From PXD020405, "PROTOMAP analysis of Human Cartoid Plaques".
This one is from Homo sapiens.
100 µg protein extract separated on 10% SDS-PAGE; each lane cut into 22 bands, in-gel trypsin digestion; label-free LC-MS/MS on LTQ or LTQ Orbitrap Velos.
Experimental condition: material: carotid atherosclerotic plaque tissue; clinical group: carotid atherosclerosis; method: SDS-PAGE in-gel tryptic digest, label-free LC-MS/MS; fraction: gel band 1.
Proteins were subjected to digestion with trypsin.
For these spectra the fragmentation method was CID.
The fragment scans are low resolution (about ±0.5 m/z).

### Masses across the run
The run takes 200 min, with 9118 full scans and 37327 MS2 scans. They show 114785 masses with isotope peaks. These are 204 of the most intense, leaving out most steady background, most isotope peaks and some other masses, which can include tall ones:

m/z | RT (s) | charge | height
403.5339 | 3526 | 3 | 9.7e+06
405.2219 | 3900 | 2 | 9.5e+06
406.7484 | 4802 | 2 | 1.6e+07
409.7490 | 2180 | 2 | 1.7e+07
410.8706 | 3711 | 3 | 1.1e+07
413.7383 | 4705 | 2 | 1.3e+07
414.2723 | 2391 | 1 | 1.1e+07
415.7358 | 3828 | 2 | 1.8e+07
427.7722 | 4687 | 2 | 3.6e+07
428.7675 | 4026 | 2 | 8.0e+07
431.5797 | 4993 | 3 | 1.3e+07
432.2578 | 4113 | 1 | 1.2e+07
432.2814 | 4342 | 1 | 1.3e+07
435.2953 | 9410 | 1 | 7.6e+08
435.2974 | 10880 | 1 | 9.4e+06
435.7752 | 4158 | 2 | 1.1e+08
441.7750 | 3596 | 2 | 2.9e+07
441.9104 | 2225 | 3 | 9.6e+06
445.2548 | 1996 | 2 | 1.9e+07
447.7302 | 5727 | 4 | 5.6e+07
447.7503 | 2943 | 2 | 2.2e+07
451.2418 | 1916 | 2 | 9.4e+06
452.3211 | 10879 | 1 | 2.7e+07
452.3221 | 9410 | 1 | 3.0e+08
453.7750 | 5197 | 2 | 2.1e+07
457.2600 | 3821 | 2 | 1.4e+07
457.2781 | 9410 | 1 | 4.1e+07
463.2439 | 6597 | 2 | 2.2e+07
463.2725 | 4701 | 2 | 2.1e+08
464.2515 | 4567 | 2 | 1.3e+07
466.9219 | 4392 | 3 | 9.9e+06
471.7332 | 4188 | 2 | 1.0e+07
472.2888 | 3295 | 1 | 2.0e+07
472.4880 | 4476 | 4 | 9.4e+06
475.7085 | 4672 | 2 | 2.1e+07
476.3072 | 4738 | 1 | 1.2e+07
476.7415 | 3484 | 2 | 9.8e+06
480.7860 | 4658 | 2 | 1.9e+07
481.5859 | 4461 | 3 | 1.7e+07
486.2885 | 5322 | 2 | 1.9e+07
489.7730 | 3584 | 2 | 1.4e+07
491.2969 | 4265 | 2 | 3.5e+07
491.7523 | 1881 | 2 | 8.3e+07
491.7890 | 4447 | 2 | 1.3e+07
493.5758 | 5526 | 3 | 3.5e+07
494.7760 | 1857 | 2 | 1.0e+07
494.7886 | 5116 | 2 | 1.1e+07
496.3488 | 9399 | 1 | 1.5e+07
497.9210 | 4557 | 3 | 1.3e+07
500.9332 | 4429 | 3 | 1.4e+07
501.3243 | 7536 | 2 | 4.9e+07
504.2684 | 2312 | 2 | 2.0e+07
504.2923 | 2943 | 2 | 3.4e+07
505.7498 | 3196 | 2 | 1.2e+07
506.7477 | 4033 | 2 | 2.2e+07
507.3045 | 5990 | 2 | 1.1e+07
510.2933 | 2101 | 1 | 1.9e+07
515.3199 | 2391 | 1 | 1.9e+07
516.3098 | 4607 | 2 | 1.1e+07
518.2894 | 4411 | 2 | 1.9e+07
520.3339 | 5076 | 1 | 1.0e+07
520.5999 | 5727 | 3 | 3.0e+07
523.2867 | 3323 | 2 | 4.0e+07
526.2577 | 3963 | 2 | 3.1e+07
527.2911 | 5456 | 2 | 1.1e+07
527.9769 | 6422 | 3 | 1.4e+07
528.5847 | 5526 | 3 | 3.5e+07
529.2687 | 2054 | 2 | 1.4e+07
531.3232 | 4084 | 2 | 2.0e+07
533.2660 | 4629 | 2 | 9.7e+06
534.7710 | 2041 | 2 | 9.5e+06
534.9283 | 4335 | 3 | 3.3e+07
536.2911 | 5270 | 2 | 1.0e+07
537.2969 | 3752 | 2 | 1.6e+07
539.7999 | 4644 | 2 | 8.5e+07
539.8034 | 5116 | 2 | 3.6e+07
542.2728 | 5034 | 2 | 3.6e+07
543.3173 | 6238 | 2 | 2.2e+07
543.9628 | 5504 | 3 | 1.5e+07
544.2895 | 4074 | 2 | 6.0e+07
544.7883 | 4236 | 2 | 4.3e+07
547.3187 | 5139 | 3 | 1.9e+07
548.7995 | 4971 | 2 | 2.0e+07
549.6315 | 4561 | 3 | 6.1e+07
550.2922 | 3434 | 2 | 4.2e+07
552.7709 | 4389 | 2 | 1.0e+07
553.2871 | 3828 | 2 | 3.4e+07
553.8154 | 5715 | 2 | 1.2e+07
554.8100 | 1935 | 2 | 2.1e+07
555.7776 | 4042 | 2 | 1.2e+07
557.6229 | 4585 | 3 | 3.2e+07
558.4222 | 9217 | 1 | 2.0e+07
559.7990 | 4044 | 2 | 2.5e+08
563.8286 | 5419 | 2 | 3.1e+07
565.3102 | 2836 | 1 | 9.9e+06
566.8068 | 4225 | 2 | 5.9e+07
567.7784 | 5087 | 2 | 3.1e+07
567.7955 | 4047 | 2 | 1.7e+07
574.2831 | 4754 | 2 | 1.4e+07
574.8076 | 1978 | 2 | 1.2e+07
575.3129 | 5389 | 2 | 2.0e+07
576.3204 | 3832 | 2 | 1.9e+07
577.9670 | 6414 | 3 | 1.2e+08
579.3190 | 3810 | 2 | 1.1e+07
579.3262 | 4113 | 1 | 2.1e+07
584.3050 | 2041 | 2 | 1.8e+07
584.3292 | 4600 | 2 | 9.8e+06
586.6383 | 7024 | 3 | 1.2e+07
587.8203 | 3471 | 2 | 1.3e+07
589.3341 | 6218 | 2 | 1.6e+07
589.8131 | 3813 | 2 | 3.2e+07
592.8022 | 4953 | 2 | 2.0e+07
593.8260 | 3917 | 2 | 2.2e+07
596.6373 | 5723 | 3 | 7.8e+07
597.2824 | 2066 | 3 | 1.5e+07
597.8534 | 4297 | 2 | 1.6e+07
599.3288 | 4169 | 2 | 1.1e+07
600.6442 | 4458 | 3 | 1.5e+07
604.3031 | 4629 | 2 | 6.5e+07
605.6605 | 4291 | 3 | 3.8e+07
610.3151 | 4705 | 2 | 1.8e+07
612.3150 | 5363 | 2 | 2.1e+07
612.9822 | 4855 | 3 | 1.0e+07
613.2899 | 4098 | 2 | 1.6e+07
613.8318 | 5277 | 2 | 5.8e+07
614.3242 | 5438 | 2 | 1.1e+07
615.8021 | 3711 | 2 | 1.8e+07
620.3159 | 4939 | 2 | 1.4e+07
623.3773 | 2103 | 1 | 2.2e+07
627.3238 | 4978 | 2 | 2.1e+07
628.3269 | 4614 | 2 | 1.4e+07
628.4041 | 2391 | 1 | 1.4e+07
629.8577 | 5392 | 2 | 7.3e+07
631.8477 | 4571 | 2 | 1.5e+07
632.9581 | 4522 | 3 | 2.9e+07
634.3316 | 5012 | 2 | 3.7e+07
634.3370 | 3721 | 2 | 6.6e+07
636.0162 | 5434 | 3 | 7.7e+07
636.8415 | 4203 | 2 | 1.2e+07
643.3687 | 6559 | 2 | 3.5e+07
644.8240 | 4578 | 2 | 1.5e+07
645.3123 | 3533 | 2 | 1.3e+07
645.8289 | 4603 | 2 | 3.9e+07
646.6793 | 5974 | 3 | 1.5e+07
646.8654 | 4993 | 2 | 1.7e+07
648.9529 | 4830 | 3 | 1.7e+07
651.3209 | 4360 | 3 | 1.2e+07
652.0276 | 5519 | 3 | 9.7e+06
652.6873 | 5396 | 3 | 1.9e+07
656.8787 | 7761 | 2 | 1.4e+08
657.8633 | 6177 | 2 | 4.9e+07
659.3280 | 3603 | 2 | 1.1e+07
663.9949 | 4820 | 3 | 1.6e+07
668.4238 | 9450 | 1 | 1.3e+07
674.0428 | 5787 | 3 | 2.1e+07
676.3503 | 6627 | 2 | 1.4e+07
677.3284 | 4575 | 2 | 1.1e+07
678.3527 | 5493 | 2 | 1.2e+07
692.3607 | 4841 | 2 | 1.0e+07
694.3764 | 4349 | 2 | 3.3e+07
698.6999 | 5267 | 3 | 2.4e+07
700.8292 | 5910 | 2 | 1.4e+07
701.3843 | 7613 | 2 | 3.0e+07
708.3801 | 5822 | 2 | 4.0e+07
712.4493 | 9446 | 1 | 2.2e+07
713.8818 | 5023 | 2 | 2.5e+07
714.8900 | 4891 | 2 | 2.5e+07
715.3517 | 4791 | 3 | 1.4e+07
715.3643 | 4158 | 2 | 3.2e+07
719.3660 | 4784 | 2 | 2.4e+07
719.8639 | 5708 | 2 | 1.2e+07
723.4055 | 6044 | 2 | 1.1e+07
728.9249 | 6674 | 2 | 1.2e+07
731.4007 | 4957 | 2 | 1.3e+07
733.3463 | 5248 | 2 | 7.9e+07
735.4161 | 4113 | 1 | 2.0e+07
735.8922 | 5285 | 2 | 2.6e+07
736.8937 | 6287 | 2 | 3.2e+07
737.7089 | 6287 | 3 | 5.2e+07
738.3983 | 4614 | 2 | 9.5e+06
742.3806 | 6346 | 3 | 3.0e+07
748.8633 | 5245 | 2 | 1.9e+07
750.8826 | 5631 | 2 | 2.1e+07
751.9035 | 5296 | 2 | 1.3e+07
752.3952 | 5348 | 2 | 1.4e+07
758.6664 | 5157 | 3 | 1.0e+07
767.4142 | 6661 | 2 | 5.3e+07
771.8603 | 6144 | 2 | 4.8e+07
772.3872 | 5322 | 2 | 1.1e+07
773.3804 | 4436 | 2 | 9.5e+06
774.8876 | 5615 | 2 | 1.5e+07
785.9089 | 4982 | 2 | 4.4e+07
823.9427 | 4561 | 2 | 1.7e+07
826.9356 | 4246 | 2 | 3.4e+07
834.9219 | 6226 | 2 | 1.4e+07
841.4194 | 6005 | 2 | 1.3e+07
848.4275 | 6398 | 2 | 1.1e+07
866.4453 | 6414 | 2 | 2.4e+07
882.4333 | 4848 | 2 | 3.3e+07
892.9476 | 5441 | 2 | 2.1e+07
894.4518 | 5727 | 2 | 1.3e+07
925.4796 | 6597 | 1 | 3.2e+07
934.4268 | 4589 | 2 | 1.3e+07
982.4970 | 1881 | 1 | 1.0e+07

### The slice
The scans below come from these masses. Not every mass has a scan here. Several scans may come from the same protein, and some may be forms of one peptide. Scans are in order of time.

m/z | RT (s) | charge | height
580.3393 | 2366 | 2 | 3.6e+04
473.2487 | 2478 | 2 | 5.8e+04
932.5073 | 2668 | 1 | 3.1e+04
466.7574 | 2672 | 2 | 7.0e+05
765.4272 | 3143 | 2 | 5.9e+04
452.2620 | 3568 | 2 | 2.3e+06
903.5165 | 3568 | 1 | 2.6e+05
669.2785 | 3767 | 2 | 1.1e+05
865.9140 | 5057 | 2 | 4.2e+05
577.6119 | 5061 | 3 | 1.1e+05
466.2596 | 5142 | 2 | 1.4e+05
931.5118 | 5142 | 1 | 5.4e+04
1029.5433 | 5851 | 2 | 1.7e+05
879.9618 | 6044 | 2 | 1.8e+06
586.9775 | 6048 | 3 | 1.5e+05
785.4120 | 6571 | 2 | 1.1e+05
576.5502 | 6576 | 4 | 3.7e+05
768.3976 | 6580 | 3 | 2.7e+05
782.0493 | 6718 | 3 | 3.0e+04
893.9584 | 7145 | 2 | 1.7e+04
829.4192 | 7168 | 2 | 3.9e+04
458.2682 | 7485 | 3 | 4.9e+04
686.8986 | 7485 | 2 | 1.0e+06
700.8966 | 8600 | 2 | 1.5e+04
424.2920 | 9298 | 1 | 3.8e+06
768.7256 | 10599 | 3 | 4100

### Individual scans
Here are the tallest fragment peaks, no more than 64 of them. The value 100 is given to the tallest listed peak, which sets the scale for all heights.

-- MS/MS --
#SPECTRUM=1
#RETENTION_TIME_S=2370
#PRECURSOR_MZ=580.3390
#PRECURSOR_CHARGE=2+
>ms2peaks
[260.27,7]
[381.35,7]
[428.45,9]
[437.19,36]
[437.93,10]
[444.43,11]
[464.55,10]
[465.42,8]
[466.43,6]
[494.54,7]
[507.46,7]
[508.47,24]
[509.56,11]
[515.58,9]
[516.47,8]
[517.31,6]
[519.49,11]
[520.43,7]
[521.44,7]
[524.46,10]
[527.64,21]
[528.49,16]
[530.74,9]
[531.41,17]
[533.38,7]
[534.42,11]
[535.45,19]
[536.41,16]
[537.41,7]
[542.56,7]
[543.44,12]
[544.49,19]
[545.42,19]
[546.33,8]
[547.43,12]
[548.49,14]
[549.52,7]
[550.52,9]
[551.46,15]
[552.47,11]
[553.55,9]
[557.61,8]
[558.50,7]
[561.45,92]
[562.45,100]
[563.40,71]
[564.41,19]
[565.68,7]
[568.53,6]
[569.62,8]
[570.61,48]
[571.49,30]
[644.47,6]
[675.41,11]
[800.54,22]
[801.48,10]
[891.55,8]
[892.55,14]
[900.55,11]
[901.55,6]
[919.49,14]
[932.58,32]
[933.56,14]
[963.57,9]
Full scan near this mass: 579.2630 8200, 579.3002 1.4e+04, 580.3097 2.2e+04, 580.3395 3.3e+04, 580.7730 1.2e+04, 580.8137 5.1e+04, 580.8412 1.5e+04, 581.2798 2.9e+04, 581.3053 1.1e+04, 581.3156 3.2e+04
Peak assignments: 932.58 y10, 933.56 y10 iso1, 547.43 y5, 900.55 b10, 675.41 y7, 524.46 b6-H2O, 260.27 y2, 901.55 b10 iso1
Interpretation: VKGSLGATGEIK
Estimated confidence: fairly confident

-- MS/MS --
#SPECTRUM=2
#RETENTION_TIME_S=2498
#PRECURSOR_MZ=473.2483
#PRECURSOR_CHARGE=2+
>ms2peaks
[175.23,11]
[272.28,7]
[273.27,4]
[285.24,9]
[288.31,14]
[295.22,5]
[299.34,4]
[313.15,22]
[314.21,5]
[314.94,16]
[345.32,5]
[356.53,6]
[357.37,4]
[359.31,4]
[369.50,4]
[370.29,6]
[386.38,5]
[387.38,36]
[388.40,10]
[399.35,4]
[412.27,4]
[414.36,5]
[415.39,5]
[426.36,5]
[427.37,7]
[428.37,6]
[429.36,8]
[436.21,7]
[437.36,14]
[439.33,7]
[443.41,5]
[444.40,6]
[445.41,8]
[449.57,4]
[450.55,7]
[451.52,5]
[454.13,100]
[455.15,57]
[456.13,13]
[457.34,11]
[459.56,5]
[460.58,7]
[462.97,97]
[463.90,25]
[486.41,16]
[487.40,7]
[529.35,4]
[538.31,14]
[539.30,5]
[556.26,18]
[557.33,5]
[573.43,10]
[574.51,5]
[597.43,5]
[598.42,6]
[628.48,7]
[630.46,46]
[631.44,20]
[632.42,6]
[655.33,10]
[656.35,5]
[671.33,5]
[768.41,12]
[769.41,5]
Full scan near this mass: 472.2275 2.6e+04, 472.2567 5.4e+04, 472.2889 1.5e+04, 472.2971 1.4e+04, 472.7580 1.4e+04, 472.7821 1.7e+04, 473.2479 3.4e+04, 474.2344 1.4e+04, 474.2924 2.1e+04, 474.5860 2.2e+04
Peak assignments: none
Interpretation: unassigned

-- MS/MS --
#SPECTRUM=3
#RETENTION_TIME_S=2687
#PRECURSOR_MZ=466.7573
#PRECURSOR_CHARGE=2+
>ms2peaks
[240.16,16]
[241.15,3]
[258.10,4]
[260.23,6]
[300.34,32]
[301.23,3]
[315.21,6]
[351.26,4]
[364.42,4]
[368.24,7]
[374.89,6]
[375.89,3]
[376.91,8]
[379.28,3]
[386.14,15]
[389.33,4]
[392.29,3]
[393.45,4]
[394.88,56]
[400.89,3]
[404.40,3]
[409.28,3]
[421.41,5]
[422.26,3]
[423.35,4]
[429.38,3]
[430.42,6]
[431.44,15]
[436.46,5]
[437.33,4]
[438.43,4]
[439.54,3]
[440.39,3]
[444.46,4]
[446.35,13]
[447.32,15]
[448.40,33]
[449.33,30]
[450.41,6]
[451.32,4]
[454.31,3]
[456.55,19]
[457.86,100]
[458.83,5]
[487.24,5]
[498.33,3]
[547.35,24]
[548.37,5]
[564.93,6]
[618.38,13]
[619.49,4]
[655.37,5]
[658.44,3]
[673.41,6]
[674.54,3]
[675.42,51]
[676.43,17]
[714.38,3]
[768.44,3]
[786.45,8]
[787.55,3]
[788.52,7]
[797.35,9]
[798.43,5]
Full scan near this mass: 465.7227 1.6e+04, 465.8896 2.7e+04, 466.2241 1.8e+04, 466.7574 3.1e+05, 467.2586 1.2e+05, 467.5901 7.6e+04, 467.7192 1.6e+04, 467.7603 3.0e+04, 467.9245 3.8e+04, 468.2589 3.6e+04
Compared with scan 1, this peptide measures about 227.16 Da lighter. Shared peaks include that scan's y2, y5 and y7. Moved by the same mass: scan 1's b10 to 673.41 (b8 here).
Peak assignments: 457.86 prec-H2O^2, 394.88 y8^2, 675.42 y7, 547.35 y5, 676.43 y7 iso1, 240.16 b3-H2O, 446.35 y4, 618.38 y6, 786.45 b9, 368.24 b5-H2O, 788.52 y8, 260.23 y2, 315.21 b4, 673.41 b8, 487.24 b6, 655.37 b8-H2O, 548.37 y5 iso1, 258.10 b3, 389.33 y3, 619.49 y6 iso1, 768.44 b9-H2O, 674.54 b8 iso1, 787.55 b9 iso1
Interpretation: GSLGATGEIK
Estimated confidence: confident

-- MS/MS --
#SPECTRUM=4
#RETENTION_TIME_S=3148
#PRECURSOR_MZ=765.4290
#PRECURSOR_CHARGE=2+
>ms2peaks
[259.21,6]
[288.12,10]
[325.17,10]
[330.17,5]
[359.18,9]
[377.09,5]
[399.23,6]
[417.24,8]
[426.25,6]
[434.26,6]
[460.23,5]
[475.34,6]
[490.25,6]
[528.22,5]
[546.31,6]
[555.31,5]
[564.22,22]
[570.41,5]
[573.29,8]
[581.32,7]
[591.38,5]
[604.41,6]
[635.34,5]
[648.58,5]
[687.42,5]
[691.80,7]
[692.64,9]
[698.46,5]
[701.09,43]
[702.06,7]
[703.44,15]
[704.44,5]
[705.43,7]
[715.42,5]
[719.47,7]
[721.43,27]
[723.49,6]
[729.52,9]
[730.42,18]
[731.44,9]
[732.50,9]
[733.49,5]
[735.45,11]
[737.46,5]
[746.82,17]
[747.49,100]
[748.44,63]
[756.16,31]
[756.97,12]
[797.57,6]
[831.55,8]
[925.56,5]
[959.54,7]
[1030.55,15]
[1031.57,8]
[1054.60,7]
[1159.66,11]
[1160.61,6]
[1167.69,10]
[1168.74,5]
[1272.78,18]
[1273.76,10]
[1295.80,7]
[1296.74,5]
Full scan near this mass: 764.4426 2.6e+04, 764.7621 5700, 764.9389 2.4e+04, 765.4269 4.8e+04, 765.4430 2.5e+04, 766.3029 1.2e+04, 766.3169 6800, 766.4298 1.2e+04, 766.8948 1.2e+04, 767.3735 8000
Peak assignments: 701.09 y12^2, 756.16 prec-H2O^2, 1272.78 y11, 1030.55 y9, 1159.66 y10, 1273.76 y11 iso1, 1167.69 b10, 732.50 y6, 831.55 y7, 1031.57 y9 iso1, 959.54 y8, 1295.80 b11, 1054.60 b9, 475.34 y4, 1160.61 y10 iso1, 797.57 b7, 604.41 y5, 570.41 b5, 1296.74 b11 iso1, 733.49 y6 iso1, 715.42 y6-NH3, 925.56 b8, 698.46 b6, 1168.74 b10 iso1
Interpretation: KKLEAQVQELQSK with an M+1 precursor
Estimated confidence: fairly confident

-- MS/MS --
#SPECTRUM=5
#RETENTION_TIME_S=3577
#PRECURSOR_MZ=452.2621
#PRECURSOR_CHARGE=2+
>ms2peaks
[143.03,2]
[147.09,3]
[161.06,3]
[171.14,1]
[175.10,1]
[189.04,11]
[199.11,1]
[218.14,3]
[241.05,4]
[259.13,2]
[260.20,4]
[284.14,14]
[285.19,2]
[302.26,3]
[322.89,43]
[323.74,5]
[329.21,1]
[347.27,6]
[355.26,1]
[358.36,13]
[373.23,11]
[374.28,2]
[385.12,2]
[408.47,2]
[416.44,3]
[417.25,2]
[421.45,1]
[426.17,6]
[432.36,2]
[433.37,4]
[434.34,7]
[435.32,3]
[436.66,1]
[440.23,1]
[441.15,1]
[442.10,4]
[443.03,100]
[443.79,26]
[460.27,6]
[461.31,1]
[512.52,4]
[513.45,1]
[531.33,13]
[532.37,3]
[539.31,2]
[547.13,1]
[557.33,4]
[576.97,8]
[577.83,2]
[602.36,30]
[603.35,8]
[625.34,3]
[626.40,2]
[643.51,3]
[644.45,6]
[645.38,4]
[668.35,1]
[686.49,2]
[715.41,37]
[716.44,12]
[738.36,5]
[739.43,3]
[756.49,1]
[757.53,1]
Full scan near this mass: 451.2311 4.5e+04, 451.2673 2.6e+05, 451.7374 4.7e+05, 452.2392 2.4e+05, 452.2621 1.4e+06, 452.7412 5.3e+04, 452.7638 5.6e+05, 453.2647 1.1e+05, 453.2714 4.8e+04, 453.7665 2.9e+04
Peak assignments: 443.03 prec-H2O^2, 715.41 y7, 602.36 y6, 284.14 b3-H2O, 531.33 y5, 358.36 y7^2, 716.44 y7 iso1, 189.04 b2, 373.23 b4, 603.35 y6 iso1, 460.27 y4, 347.27 y3, 426.17 b5-H2O, 557.33 b6, 302.26 b3, 532.37 y5 iso1, 218.14 y2, 147.09 y1, 161.06 a2, 686.49 b7, 539.31 b6-H2O, 374.28 b4 iso1, 461.31 y4 iso1
Interpretation: STIAALEAK
Estimated confidence: confident

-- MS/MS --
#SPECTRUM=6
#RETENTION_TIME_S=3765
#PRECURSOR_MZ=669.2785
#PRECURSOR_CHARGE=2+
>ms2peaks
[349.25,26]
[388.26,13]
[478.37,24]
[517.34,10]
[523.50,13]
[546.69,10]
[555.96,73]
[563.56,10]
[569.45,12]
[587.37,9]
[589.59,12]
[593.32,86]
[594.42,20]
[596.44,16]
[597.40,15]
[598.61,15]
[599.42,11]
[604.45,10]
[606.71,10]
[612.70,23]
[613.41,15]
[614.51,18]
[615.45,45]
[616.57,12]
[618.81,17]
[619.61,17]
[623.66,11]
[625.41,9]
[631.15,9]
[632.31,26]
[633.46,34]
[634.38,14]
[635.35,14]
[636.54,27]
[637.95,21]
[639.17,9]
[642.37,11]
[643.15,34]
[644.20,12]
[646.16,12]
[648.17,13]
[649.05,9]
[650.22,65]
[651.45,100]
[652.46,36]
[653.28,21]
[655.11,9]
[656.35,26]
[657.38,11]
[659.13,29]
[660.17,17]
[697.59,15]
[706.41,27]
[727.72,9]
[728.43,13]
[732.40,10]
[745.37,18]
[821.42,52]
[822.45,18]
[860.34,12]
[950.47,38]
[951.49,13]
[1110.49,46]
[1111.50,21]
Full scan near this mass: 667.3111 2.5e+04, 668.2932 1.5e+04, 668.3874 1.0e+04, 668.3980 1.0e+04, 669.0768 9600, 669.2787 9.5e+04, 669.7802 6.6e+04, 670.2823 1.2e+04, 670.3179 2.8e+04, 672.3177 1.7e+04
Peak assignments: 593.32 y4, 555.96 y8^2, 821.42 y6, 1110.49 y8, 950.47 y7, 706.41 y5, 349.25 y2, 632.31 b5, 478.37 y3, 1111.50 y8 iso1, 594.42 y4 iso1, 745.37 b6, 822.45 y6 iso1, 388.26 b3, 951.49 y7 iso1, 860.34 b7, 517.34 b4
Interpretation: LNC[+57.0215]EDIDEC[+71.0371]R
Estimated confidence: leaning

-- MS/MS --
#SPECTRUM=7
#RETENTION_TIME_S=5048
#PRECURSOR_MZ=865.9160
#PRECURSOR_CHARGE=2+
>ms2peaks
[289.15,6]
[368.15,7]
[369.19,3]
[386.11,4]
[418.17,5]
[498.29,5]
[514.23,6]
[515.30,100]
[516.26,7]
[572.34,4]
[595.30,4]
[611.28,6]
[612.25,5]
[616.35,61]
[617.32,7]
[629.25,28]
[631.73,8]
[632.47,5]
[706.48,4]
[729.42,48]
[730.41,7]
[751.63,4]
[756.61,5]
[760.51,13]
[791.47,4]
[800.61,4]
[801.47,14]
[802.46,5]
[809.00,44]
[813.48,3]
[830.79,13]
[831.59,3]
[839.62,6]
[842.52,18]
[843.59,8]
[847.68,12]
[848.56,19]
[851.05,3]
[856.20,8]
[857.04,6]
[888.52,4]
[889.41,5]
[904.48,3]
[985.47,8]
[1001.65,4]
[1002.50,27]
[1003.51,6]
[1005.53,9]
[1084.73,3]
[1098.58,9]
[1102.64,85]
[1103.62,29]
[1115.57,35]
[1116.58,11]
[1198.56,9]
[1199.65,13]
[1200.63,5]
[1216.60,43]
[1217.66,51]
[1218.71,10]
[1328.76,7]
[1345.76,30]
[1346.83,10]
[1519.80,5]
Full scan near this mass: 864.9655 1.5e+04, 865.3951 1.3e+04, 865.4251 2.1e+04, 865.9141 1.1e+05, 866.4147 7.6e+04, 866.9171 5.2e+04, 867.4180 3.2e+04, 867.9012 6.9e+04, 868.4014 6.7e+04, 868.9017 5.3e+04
Peak assignments: 515.30 y4, 1102.64 y9, 616.35 y5, 1217.66 y10, 729.42 y6, 809.00 y13^2, 1216.60 b10, 1115.57 b9, 1345.76 y11, 1103.62 y9 iso1, 629.25 b5, 1002.50 b8, 842.52 y7, 1199.65 y10-H2O or b10-NH3, 760.51 y12^2, 1116.58 b9 iso1, 1218.71 y10 iso1, 1346.83 y11 iso1, 1098.58 b9-NH3, 1198.56 b10-H2O, 1005.53 y8, 843.59 y7 iso1, 985.47 b8-NH3, 1328.76 y11-NH3, 730.41 y6 iso1, 368.15 b3-H2O, 516.26 y4 iso1, 617.32 y5 iso1, 1003.51 b8 iso1, 289.15 y2, 611.28 b5-H2O, 514.23 b4, 889.41 b7, 418.17 y3, 1519.80 y12, 498.29 y4-NH3, 386.11 b3, 1084.73 y9-H2O
Interpretation: NPC[+71.0371]QDPYILTPENR
Estimated confidence: fairly confident

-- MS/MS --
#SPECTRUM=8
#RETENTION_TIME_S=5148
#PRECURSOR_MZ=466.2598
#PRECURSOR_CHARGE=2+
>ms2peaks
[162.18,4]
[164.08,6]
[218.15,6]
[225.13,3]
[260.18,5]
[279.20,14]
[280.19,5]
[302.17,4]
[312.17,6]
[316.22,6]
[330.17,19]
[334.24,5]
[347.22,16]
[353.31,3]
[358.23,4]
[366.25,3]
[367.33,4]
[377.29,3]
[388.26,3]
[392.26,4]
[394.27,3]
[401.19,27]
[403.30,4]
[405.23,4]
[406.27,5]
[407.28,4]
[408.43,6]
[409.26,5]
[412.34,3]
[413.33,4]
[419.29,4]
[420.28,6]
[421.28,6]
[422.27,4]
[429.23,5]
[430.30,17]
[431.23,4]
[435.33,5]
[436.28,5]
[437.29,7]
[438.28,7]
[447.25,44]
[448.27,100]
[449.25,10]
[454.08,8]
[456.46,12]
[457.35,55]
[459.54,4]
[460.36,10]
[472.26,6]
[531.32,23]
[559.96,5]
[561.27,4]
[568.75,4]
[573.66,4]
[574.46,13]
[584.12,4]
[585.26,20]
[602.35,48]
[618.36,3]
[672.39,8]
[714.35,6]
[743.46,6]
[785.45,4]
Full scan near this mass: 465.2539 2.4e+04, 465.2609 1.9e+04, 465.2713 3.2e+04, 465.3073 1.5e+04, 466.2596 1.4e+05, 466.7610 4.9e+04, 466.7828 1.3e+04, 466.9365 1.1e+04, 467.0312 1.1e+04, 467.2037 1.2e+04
Against scan 5, the neutral mass is about 28.00 Da heavier. Recurring here: scan 5's y2, y3, y4, y5 and y6. Moved by the same mass: scan 5's b3 to 330.17, b4 to 401.19, b6 to 585.26, b7 to 714.35.
Peak assignments: 457.35 prec-H2O^2, 602.35 y6, 401.19 b4, 531.32 y5, 585.26 b6, 330.17 b3, 347.22 y3, 460.36 y4, 218.15 y2, 714.35 b7, 312.17 b3-H2O, 472.26 b5, 785.45 b8, 302.17 a3
Interpretation: [+27.9949]-STIAALEAK
Estimated confidence: fairly confident

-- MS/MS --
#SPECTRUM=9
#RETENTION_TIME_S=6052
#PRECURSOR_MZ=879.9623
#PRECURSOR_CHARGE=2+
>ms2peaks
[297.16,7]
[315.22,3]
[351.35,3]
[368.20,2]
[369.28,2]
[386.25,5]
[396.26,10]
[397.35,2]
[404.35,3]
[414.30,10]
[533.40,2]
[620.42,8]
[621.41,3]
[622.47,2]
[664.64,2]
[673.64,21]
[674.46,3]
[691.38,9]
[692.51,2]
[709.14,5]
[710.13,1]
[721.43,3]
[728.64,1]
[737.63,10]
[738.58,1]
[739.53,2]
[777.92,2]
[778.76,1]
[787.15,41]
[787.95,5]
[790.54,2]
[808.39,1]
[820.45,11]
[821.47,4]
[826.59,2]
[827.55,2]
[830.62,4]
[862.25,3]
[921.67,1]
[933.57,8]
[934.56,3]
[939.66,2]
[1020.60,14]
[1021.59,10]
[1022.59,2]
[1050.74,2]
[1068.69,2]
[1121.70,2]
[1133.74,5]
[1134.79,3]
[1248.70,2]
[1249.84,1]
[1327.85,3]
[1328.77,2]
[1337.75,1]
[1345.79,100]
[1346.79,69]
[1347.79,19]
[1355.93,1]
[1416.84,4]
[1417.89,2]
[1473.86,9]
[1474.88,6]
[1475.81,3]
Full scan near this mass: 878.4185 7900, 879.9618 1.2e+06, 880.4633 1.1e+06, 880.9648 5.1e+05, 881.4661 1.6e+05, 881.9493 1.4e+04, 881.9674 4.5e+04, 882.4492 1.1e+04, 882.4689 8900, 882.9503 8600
Peak assignments: 1345.79 y13, 1346.79 y13 iso1, 787.15 y16^2, 673.64 y13^2, 1020.60 y10, 820.45 y8, 414.30 b5, 1021.59 y10 iso1, 737.63 y15^2, 396.26 b5-H2O, 1473.86 y15, 691.38 y7, 620.42 y6, 933.57 y9, 1474.88 y15 iso1, 709.14 y14^2, 1133.74 y11, 830.62 y17^2, 821.47 y8 iso1, 1416.84 y14, 934.56 y9 iso1, 1134.79 y11 iso1, 721.43 b8-H2O, 404.35 y4, 315.22 a4, 621.41 y6 iso1, 692.51 y7 iso1, 1417.89 y14 iso1, 1248.70 y12, 397.35 b5-H2O iso1, 739.53 b8, 533.40 y5, 1121.70 b12-H2O, 1249.84 y12 iso1, 1337.75 b14-H2O
Interpretation: VSVGAPDLSLEASEGSIK
Estimated confidence: confident

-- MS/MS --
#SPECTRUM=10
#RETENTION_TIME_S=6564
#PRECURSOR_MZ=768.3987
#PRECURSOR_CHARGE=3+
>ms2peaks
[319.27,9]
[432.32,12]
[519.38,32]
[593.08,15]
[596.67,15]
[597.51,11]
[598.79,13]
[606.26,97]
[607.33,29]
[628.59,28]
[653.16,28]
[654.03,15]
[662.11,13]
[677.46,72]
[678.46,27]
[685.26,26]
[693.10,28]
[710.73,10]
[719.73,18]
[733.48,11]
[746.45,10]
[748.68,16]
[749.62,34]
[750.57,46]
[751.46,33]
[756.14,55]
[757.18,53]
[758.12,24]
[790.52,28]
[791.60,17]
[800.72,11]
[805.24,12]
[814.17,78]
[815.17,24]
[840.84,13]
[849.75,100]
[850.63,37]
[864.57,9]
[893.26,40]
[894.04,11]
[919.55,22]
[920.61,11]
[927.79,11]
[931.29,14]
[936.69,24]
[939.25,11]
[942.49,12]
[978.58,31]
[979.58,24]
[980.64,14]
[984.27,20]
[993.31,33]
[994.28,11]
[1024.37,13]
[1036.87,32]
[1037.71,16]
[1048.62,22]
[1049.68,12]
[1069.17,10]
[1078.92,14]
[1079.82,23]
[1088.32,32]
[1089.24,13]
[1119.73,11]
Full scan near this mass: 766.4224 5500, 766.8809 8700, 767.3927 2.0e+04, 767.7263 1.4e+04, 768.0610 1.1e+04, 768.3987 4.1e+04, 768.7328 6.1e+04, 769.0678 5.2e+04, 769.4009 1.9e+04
Peak assignments: 849.75 b15^2, 606.26 y6, 814.17 b14^2, 677.46 y7, 893.26 b16^2, 993.31 b18^2, 1036.87 b19^2, 519.38 y5, 1088.32 y20^2, 607.33 y6 iso1, 790.52 y8, 693.10 b12^2, 628.59 b11^2, 678.46 y7 iso1, 936.69 b17^2, 919.55 y9, 1048.62 y10, 791.60 y8 iso1, 593.08 b10^2, 931.29 y17^2, 1024.37 y19^2, 1049.68 y10 iso1, 942.49 b8, 432.32 y4, 920.61 y9 iso1, 1119.73 y11, 319.27 y3
Interpretation: KQADLEKEELAEELASSLSGR
Estimated confidence: confident

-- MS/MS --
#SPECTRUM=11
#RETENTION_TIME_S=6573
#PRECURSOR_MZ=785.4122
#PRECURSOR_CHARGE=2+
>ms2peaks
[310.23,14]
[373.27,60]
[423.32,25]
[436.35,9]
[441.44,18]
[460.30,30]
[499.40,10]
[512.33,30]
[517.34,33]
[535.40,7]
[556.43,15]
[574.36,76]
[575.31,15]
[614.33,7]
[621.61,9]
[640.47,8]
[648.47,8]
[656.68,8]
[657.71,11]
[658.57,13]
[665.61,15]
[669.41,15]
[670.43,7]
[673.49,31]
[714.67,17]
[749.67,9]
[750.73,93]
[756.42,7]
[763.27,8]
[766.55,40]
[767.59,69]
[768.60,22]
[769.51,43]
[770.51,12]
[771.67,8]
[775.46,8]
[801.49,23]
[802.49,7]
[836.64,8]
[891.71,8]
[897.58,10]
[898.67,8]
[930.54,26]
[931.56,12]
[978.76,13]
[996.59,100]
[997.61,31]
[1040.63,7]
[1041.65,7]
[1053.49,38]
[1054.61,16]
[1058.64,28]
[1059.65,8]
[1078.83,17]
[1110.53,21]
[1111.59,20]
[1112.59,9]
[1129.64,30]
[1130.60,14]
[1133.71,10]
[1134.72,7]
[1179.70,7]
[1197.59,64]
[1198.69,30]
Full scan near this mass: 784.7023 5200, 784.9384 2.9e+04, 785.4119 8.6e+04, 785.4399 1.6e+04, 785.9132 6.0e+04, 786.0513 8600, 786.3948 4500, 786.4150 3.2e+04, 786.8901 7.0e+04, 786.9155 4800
Peak assignments: 996.59 b9, 574.36 y6, 1197.59 b12, 373.27 y3, 769.51 b7, 1053.49 b10, 517.34 y5, 673.49 y7, 997.61 b9 iso1, 460.30 y4, 1129.64 y11, 512.33 b5, 1198.69 b12 iso1, 1058.64 y10, 930.54 y9, 423.32 b4-H2O, 801.49 y8, 1110.53 b11, 441.44 b4, 1054.61 b10 iso1, 575.31 y6 iso1, 556.43 y6-H2O or y11-H2O^2, 665.61 y13^2, 310.23 b3-H2O, 1130.60 y11 iso1, 931.56 y9 iso1, 770.51 b7 iso1, 897.58 b8, 499.40 y5-H2O, 1059.65 y10 iso1, 640.47 b6, 1041.65 y10-NH3, 1040.63 y10-H2O, 1179.70 b12-H2O, 802.49 y8 iso1
Interpretation: [+27.9949]-VLSLAQEQVGGSPEK
Estimated confidence: fairly confident

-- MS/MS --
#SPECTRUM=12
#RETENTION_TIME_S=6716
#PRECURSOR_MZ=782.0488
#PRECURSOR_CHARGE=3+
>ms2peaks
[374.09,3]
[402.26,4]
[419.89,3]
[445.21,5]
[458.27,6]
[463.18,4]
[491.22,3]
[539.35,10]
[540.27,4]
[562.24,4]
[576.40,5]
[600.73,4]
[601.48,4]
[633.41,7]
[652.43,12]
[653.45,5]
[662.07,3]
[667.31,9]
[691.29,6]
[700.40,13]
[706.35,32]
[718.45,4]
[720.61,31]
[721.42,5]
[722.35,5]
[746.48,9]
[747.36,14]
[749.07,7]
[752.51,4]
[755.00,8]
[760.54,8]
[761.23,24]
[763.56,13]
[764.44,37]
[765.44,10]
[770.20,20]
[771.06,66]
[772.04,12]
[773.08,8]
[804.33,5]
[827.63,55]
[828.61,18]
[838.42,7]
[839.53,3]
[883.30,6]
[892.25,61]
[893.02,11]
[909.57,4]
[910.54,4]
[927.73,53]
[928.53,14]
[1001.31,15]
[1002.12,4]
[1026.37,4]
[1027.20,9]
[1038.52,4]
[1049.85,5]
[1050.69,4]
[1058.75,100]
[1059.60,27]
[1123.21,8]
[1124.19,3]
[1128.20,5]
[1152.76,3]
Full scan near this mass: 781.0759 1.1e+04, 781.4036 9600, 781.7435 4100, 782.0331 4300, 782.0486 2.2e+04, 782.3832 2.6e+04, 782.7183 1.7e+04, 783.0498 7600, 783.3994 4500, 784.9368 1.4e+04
Peak assignments: 1058.75 y18^2, 771.06 y13^2, 892.25 y15^2, 827.63 y14^2, 927.73 y16^2, 706.35 y18^3, 720.61 y12^2, 1001.31 y17^2, 652.43 y5, 539.35 y4, 1123.21 y19^2, 633.41 y11^2, 691.29 b6, 653.45 y5 iso1, 804.33 b7, 562.24 b5, 718.45 b12^2, 540.27 y4 iso1, 1038.52 y9, 402.26 y3, 909.57 y8, 491.22 b4, 1152.76 y10
Interpretation: VEDM[+15.9949]AELTC[+71.0371]LNEASVLHNLR
Estimated confidence: fairly confident

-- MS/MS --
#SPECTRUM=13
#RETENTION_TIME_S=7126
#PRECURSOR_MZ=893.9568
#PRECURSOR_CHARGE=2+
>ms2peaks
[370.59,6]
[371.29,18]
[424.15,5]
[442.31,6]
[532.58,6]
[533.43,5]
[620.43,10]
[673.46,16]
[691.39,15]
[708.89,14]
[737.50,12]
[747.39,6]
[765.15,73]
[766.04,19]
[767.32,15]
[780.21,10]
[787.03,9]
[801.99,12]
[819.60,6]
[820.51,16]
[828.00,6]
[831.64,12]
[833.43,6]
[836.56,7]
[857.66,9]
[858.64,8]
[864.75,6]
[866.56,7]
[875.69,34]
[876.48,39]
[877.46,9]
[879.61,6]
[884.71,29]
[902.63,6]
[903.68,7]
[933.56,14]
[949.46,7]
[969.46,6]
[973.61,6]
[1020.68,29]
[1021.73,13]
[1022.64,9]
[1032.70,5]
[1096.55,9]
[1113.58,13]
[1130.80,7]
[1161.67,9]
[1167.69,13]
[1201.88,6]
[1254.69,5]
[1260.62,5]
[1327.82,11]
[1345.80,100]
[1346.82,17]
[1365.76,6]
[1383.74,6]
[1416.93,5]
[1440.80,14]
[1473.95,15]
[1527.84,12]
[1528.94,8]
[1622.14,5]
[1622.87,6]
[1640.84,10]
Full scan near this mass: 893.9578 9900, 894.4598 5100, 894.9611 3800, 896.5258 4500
Relative to scan 9, this peptide measures about 27.99 Da heavier. Shared peaks include scan 9's y9, y10, y13, y14, y14^2, y15, y15^2 and y16^2. Moved by the same mass: that scan's b5 to 442.31.
Peak assignments: 1345.80 y13, 1020.68 y10, 371.29 b4, 1346.82 y13 iso1, 820.51 y8, 673.46 y7-H2O or y13^2, 691.39 y7, 1473.95 y15, 1440.80 b15, 933.56 y9, 708.89 y14^2, 1021.73 y10 iso1, 1167.69 b12, 737.50 y15^2, 1527.84 b16, 1327.82 y13-H2O, 620.43 y6, 1640.84 b17, 1096.55 b11, 787.03 y16^2, 1528.94 b16 iso1, 836.56 b9-H2O, 949.46 b10-H2O, 1383.74 b14, 442.31 b5, 1622.87 b17-H2O, 1365.76 b14-H2O, 533.43 y5, 1416.93 y14, 1254.69 b13
Interpretation: [+27.9949]-VSVGAPDLSLEASEGSIK
Estimated confidence: leaning
Also possible: VS[+27.9949]VGAPDLSLEASEGSIK (doubtful)
Same sequence; the site is what is uncertain.

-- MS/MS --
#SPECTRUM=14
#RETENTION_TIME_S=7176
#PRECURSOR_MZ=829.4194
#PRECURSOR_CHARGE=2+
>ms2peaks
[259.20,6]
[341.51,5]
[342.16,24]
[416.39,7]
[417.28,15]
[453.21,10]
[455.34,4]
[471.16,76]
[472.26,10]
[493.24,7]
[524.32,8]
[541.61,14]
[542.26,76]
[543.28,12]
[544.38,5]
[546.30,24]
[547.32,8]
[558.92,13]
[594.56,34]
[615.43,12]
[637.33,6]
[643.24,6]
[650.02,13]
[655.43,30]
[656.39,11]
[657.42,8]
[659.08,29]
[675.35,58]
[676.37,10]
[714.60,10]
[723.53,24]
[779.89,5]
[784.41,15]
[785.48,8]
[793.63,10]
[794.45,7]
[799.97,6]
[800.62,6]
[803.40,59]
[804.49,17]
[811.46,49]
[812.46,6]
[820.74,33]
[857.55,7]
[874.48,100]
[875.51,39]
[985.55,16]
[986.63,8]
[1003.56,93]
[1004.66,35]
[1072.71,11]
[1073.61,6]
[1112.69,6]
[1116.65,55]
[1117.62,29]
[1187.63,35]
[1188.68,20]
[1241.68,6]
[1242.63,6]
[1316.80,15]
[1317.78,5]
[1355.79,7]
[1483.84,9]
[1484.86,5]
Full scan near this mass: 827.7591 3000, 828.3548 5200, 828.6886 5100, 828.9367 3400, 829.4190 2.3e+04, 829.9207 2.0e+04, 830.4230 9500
Peak assignments: 874.48 y7, 1003.56 y8, 542.26 b5, 471.16 b4, 803.40 y6, 675.35 y5, 1116.65 y9, 875.51 y7 iso1, 1004.66 y8 iso1, 1187.63 y10, 594.56 y10^2, 820.74 prec-H2O^2, 655.43 b6, 1117.62 y9 iso1, 659.08 y11^2, 342.16 b3, 723.53 y12^2, 546.30 y4, 1188.68 y10 iso1, 804.49 y6 iso1, 985.55 y8-H2O, 417.28 y3, 1316.80 y11, 784.41 b7, 650.02 y11-H2O^2, 558.92 y9^2, 543.28 b5 iso1, 656.39 b6 iso1, 472.26 b4 iso1, 453.21 b4-H2O, 676.37 y5 iso1, 714.60 y12-H2O^2, 1483.84 b13, 986.63 y8-H2O iso1, 785.48 b7 iso1, 524.32 b5-H2O, 547.32 y4 iso1, 857.55 y7-NH3, 493.24 y8-H2O^2, 1241.68 b11, 1112.69 b10, 637.33 b6-H2O, 1484.86 b13 iso1, 1317.78 y11 iso1, 779.89 y13^2
Interpretation: [+27.9949]-ALEEALEAKEELER
Estimated confidence: fairly confident

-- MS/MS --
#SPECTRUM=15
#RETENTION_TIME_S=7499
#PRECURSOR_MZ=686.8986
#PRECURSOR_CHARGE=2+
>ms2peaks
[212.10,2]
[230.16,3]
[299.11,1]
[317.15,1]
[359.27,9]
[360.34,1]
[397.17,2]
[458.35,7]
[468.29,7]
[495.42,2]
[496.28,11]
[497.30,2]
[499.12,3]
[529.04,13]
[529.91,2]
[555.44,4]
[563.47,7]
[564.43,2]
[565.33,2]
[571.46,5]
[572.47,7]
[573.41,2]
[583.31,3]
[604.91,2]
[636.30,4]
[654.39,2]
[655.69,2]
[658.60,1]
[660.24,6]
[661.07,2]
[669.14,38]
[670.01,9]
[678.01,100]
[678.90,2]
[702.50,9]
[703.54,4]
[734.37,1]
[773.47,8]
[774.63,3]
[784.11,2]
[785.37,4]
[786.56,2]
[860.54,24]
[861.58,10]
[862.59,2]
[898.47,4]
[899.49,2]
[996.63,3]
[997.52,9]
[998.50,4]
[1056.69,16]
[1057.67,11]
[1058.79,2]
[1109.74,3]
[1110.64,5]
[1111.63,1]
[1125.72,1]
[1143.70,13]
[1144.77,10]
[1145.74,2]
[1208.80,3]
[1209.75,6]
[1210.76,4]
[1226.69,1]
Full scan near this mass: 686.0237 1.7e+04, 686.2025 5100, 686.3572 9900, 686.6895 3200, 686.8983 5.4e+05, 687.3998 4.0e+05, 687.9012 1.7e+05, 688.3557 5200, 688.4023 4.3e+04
Peak assignments: 678.01 prec-H2O^2, 860.54 y8, 1056.69 y10, 1143.70 y11, 529.04 y10^2, 496.28 b5-NH3, 1057.67 y10 iso1, 1144.77 y11 iso1, 861.58 y8 iso1, 359.27 y3, 997.52 b10-NH3, 702.50 y6, 773.47 y7, 458.35 y4, 1209.75 b12-NH3, 1110.64 b11-NH3, 571.46 y5, 785.37 b8-NH3, 898.47 b9-NH3, 1210.76 b12-NH3 iso1, 998.50 b10-NH3 iso1, 703.54 y6 iso1, 230.16 b2, 1208.80 b12-H2O, 996.63 b10-H2O, 774.63 y7 iso1, 1109.74 b11-H2O, 583.31 b6-NH3, 212.10 b2-H2O, 899.49 b9-NH3 iso1, 497.30 b5-NH3 iso1, 397.17 b4-NH3, 786.56 b8-NH3 iso1, 317.15 b3, 360.34 y3 iso1, 299.11 b3-H2O, 1111.63 b11-NH3 iso1, 1125.72 y11-H2O
Interpretation: QTSPVSAMLVLVK
Estimated confidence: confident

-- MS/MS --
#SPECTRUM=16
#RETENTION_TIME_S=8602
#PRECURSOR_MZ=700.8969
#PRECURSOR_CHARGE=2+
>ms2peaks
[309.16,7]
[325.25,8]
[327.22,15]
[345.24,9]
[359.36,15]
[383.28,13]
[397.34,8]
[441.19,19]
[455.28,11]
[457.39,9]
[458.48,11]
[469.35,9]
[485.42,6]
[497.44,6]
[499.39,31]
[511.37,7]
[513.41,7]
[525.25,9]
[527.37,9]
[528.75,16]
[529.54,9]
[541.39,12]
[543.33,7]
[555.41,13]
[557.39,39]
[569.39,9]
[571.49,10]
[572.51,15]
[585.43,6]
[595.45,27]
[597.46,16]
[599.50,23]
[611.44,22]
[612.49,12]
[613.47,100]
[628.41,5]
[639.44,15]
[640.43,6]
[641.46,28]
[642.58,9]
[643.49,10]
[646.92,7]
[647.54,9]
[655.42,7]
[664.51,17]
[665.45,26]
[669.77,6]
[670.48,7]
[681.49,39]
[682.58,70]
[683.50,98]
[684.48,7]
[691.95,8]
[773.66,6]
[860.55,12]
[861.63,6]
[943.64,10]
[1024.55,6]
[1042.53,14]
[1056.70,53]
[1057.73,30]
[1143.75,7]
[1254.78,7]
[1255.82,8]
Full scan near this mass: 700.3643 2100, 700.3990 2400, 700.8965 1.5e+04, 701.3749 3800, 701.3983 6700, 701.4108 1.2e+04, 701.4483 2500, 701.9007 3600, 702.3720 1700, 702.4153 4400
Against scan 15, this peptide measures about 28.00 Da heavier. The peaks in common include that scan's y3, y4, y5, y7, y8, y10 and y11. Shifted by that mass: that scan's b3 to 345.24.
Peak assignments: 1056.70 y10, 681.49 b7-H2O, 1057.73 y10 iso1, 611.44 b6-NH3, 359.36 y3, 327.22 b3-H2O, 572.51 y11^2, 1042.53 b10, 541.39 b5, 860.55 y8, 458.48 y4, 943.64 b9, 571.49 y5, 345.24 b3, 691.95 prec-H2O^2, 513.41 a5, 1254.78 b12, 1143.75 y11, 861.63 y8 iso1, 773.66 y7, 1024.55 b10-H2O, 628.41 b6
Interpretation: [+27.9949]-QTSPVSAMLVLVK
Estimated confidence: fairly confident

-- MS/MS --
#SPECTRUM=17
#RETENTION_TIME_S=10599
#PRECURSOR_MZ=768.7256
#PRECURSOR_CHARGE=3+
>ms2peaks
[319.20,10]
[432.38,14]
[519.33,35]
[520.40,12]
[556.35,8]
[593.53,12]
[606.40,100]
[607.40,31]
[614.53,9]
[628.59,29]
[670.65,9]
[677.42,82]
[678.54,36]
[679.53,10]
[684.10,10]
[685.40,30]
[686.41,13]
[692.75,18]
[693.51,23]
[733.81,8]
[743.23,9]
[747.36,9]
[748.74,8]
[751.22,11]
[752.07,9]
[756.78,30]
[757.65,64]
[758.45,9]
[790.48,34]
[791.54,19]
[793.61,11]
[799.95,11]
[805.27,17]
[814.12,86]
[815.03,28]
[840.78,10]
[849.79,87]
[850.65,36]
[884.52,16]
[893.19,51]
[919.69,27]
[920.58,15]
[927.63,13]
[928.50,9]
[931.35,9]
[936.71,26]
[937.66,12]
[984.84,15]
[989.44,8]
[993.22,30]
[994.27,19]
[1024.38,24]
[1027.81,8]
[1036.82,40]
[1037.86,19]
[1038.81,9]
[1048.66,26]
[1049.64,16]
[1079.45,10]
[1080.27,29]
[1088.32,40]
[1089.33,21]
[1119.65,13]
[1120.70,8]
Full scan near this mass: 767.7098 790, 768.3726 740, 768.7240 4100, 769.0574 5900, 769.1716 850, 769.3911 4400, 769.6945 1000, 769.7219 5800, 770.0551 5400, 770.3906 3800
Against scan 10, this peptide measures about 0.98 Da heavier. The peaks in common include that scan's y6, y7, y8, y10, y11, y17^2, y19^2 and y20^2.
Peak assignments: 606.40 y6, 849.79 b15^2, 677.42 y7, 1088.32 y20^2, 1036.82 b19^2, 678.54 y7 iso1, 519.33 y5, 790.48 y8, 607.40 y6 iso1, 1048.66 y10, 1024.38 y19^2, 693.51 b12^2, 791.54 y8 iso1, 884.52 b16-H2O^2, 1049.64 y10 iso1, 432.38 y4, 1119.65 y11, 520.40 y5 iso1, 593.53 b10^2, 319.20 y3, 931.35 y17^2, 1120.70 y11 iso1
Interpretation: KQ[+0.9840]ADLEKEELAEELASSLSGR
Estimated confidence: leaning

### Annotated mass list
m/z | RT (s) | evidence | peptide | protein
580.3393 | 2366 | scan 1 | VKGSLGATGEIK | AHNAK
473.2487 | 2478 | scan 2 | unknown | -
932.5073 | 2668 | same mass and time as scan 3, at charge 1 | GSLGATGEIK | AHNAK
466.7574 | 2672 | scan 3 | GSLGATGEIK | AHNAK
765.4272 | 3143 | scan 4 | KKLEAQVQELQSK with an M+1 precursor | MYH11
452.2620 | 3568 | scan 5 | STIAALEAK | MYH11
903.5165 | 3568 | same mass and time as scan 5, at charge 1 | STIAALEAK | MYH11
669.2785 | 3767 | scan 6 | LNC[+57.0215]EDIDEC[+71.0371]R (uncertain) | EFEMP1, if the peptide is right
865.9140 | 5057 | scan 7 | NPC[+71.0371]QDPYILTPENR | EFEMP1
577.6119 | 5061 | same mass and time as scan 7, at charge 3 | NPC[+71.0371]QDPYILTPENR | EFEMP1
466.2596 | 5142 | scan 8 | [+27.9949]-STIAALEAK | MYH11
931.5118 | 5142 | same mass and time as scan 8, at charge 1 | [+27.9949]-STIAALEAK | MYH11
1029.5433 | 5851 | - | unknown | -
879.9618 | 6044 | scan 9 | VSVGAPDLSLEASEGSIK | AHNAK
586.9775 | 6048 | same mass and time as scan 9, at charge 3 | VSVGAPDLSLEASEGSIK | AHNAK
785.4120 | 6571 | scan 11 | [+27.9949]-VLSLAQEQVGGSPEK | C4A (or a close relative)
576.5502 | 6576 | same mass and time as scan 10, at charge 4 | KQADLEKEELAEELASSLSGR | MYH11
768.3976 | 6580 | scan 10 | KQADLEKEELAEELASSLSGR | MYH11
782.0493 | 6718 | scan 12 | VEDM[+15.9949]AELTC[+71.0371]LNEASVLHNLR | MYH11
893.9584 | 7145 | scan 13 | [+27.9949]-VSVGAPDLSLEASEGSIK (site uncertain) | AHNAK
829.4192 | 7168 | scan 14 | [+27.9949]-ALEEALEAKEELER | MYH11
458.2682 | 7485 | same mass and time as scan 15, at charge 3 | QTSPVSAMLVLVK | EFEMP1
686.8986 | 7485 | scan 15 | QTSPVSAMLVLVK | EFEMP1
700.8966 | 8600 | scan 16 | [+27.9949]-QTSPVSAMLVLVK | EFEMP1
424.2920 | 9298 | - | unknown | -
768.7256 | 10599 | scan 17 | KQ[+0.9840]ADLEKEELAEELASSLSGR (uncertain) | MYH11, if the peptide is right

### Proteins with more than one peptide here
- Scans 1, 3, 9 and 13: 3 peptides of Neuroblast differentiation-associated protein AHNAK (AHNAK, Q09666). These scans cover residues 5385-5402 and 5461-5472 of its 5890 residues.
- Scans 4, 5, 8, 10, 12 and 14: 5 peptides of Myosin-11 (MYH11, P35749). These scans cover residues 87-106, 1255-1267, 1491-1504, 1704-1724 and 1814-1822 of its 1972 residues. Scan 17 may belong here too.
- Scans 7, 15 and 16: 2 peptides of EGF-containing fibulin-like extracellular matrix protein 1 (EFEMP1, Q12805). These scans cover residues 363-376 and 441-453 of its 493 residues. Scan 6 may belong here too.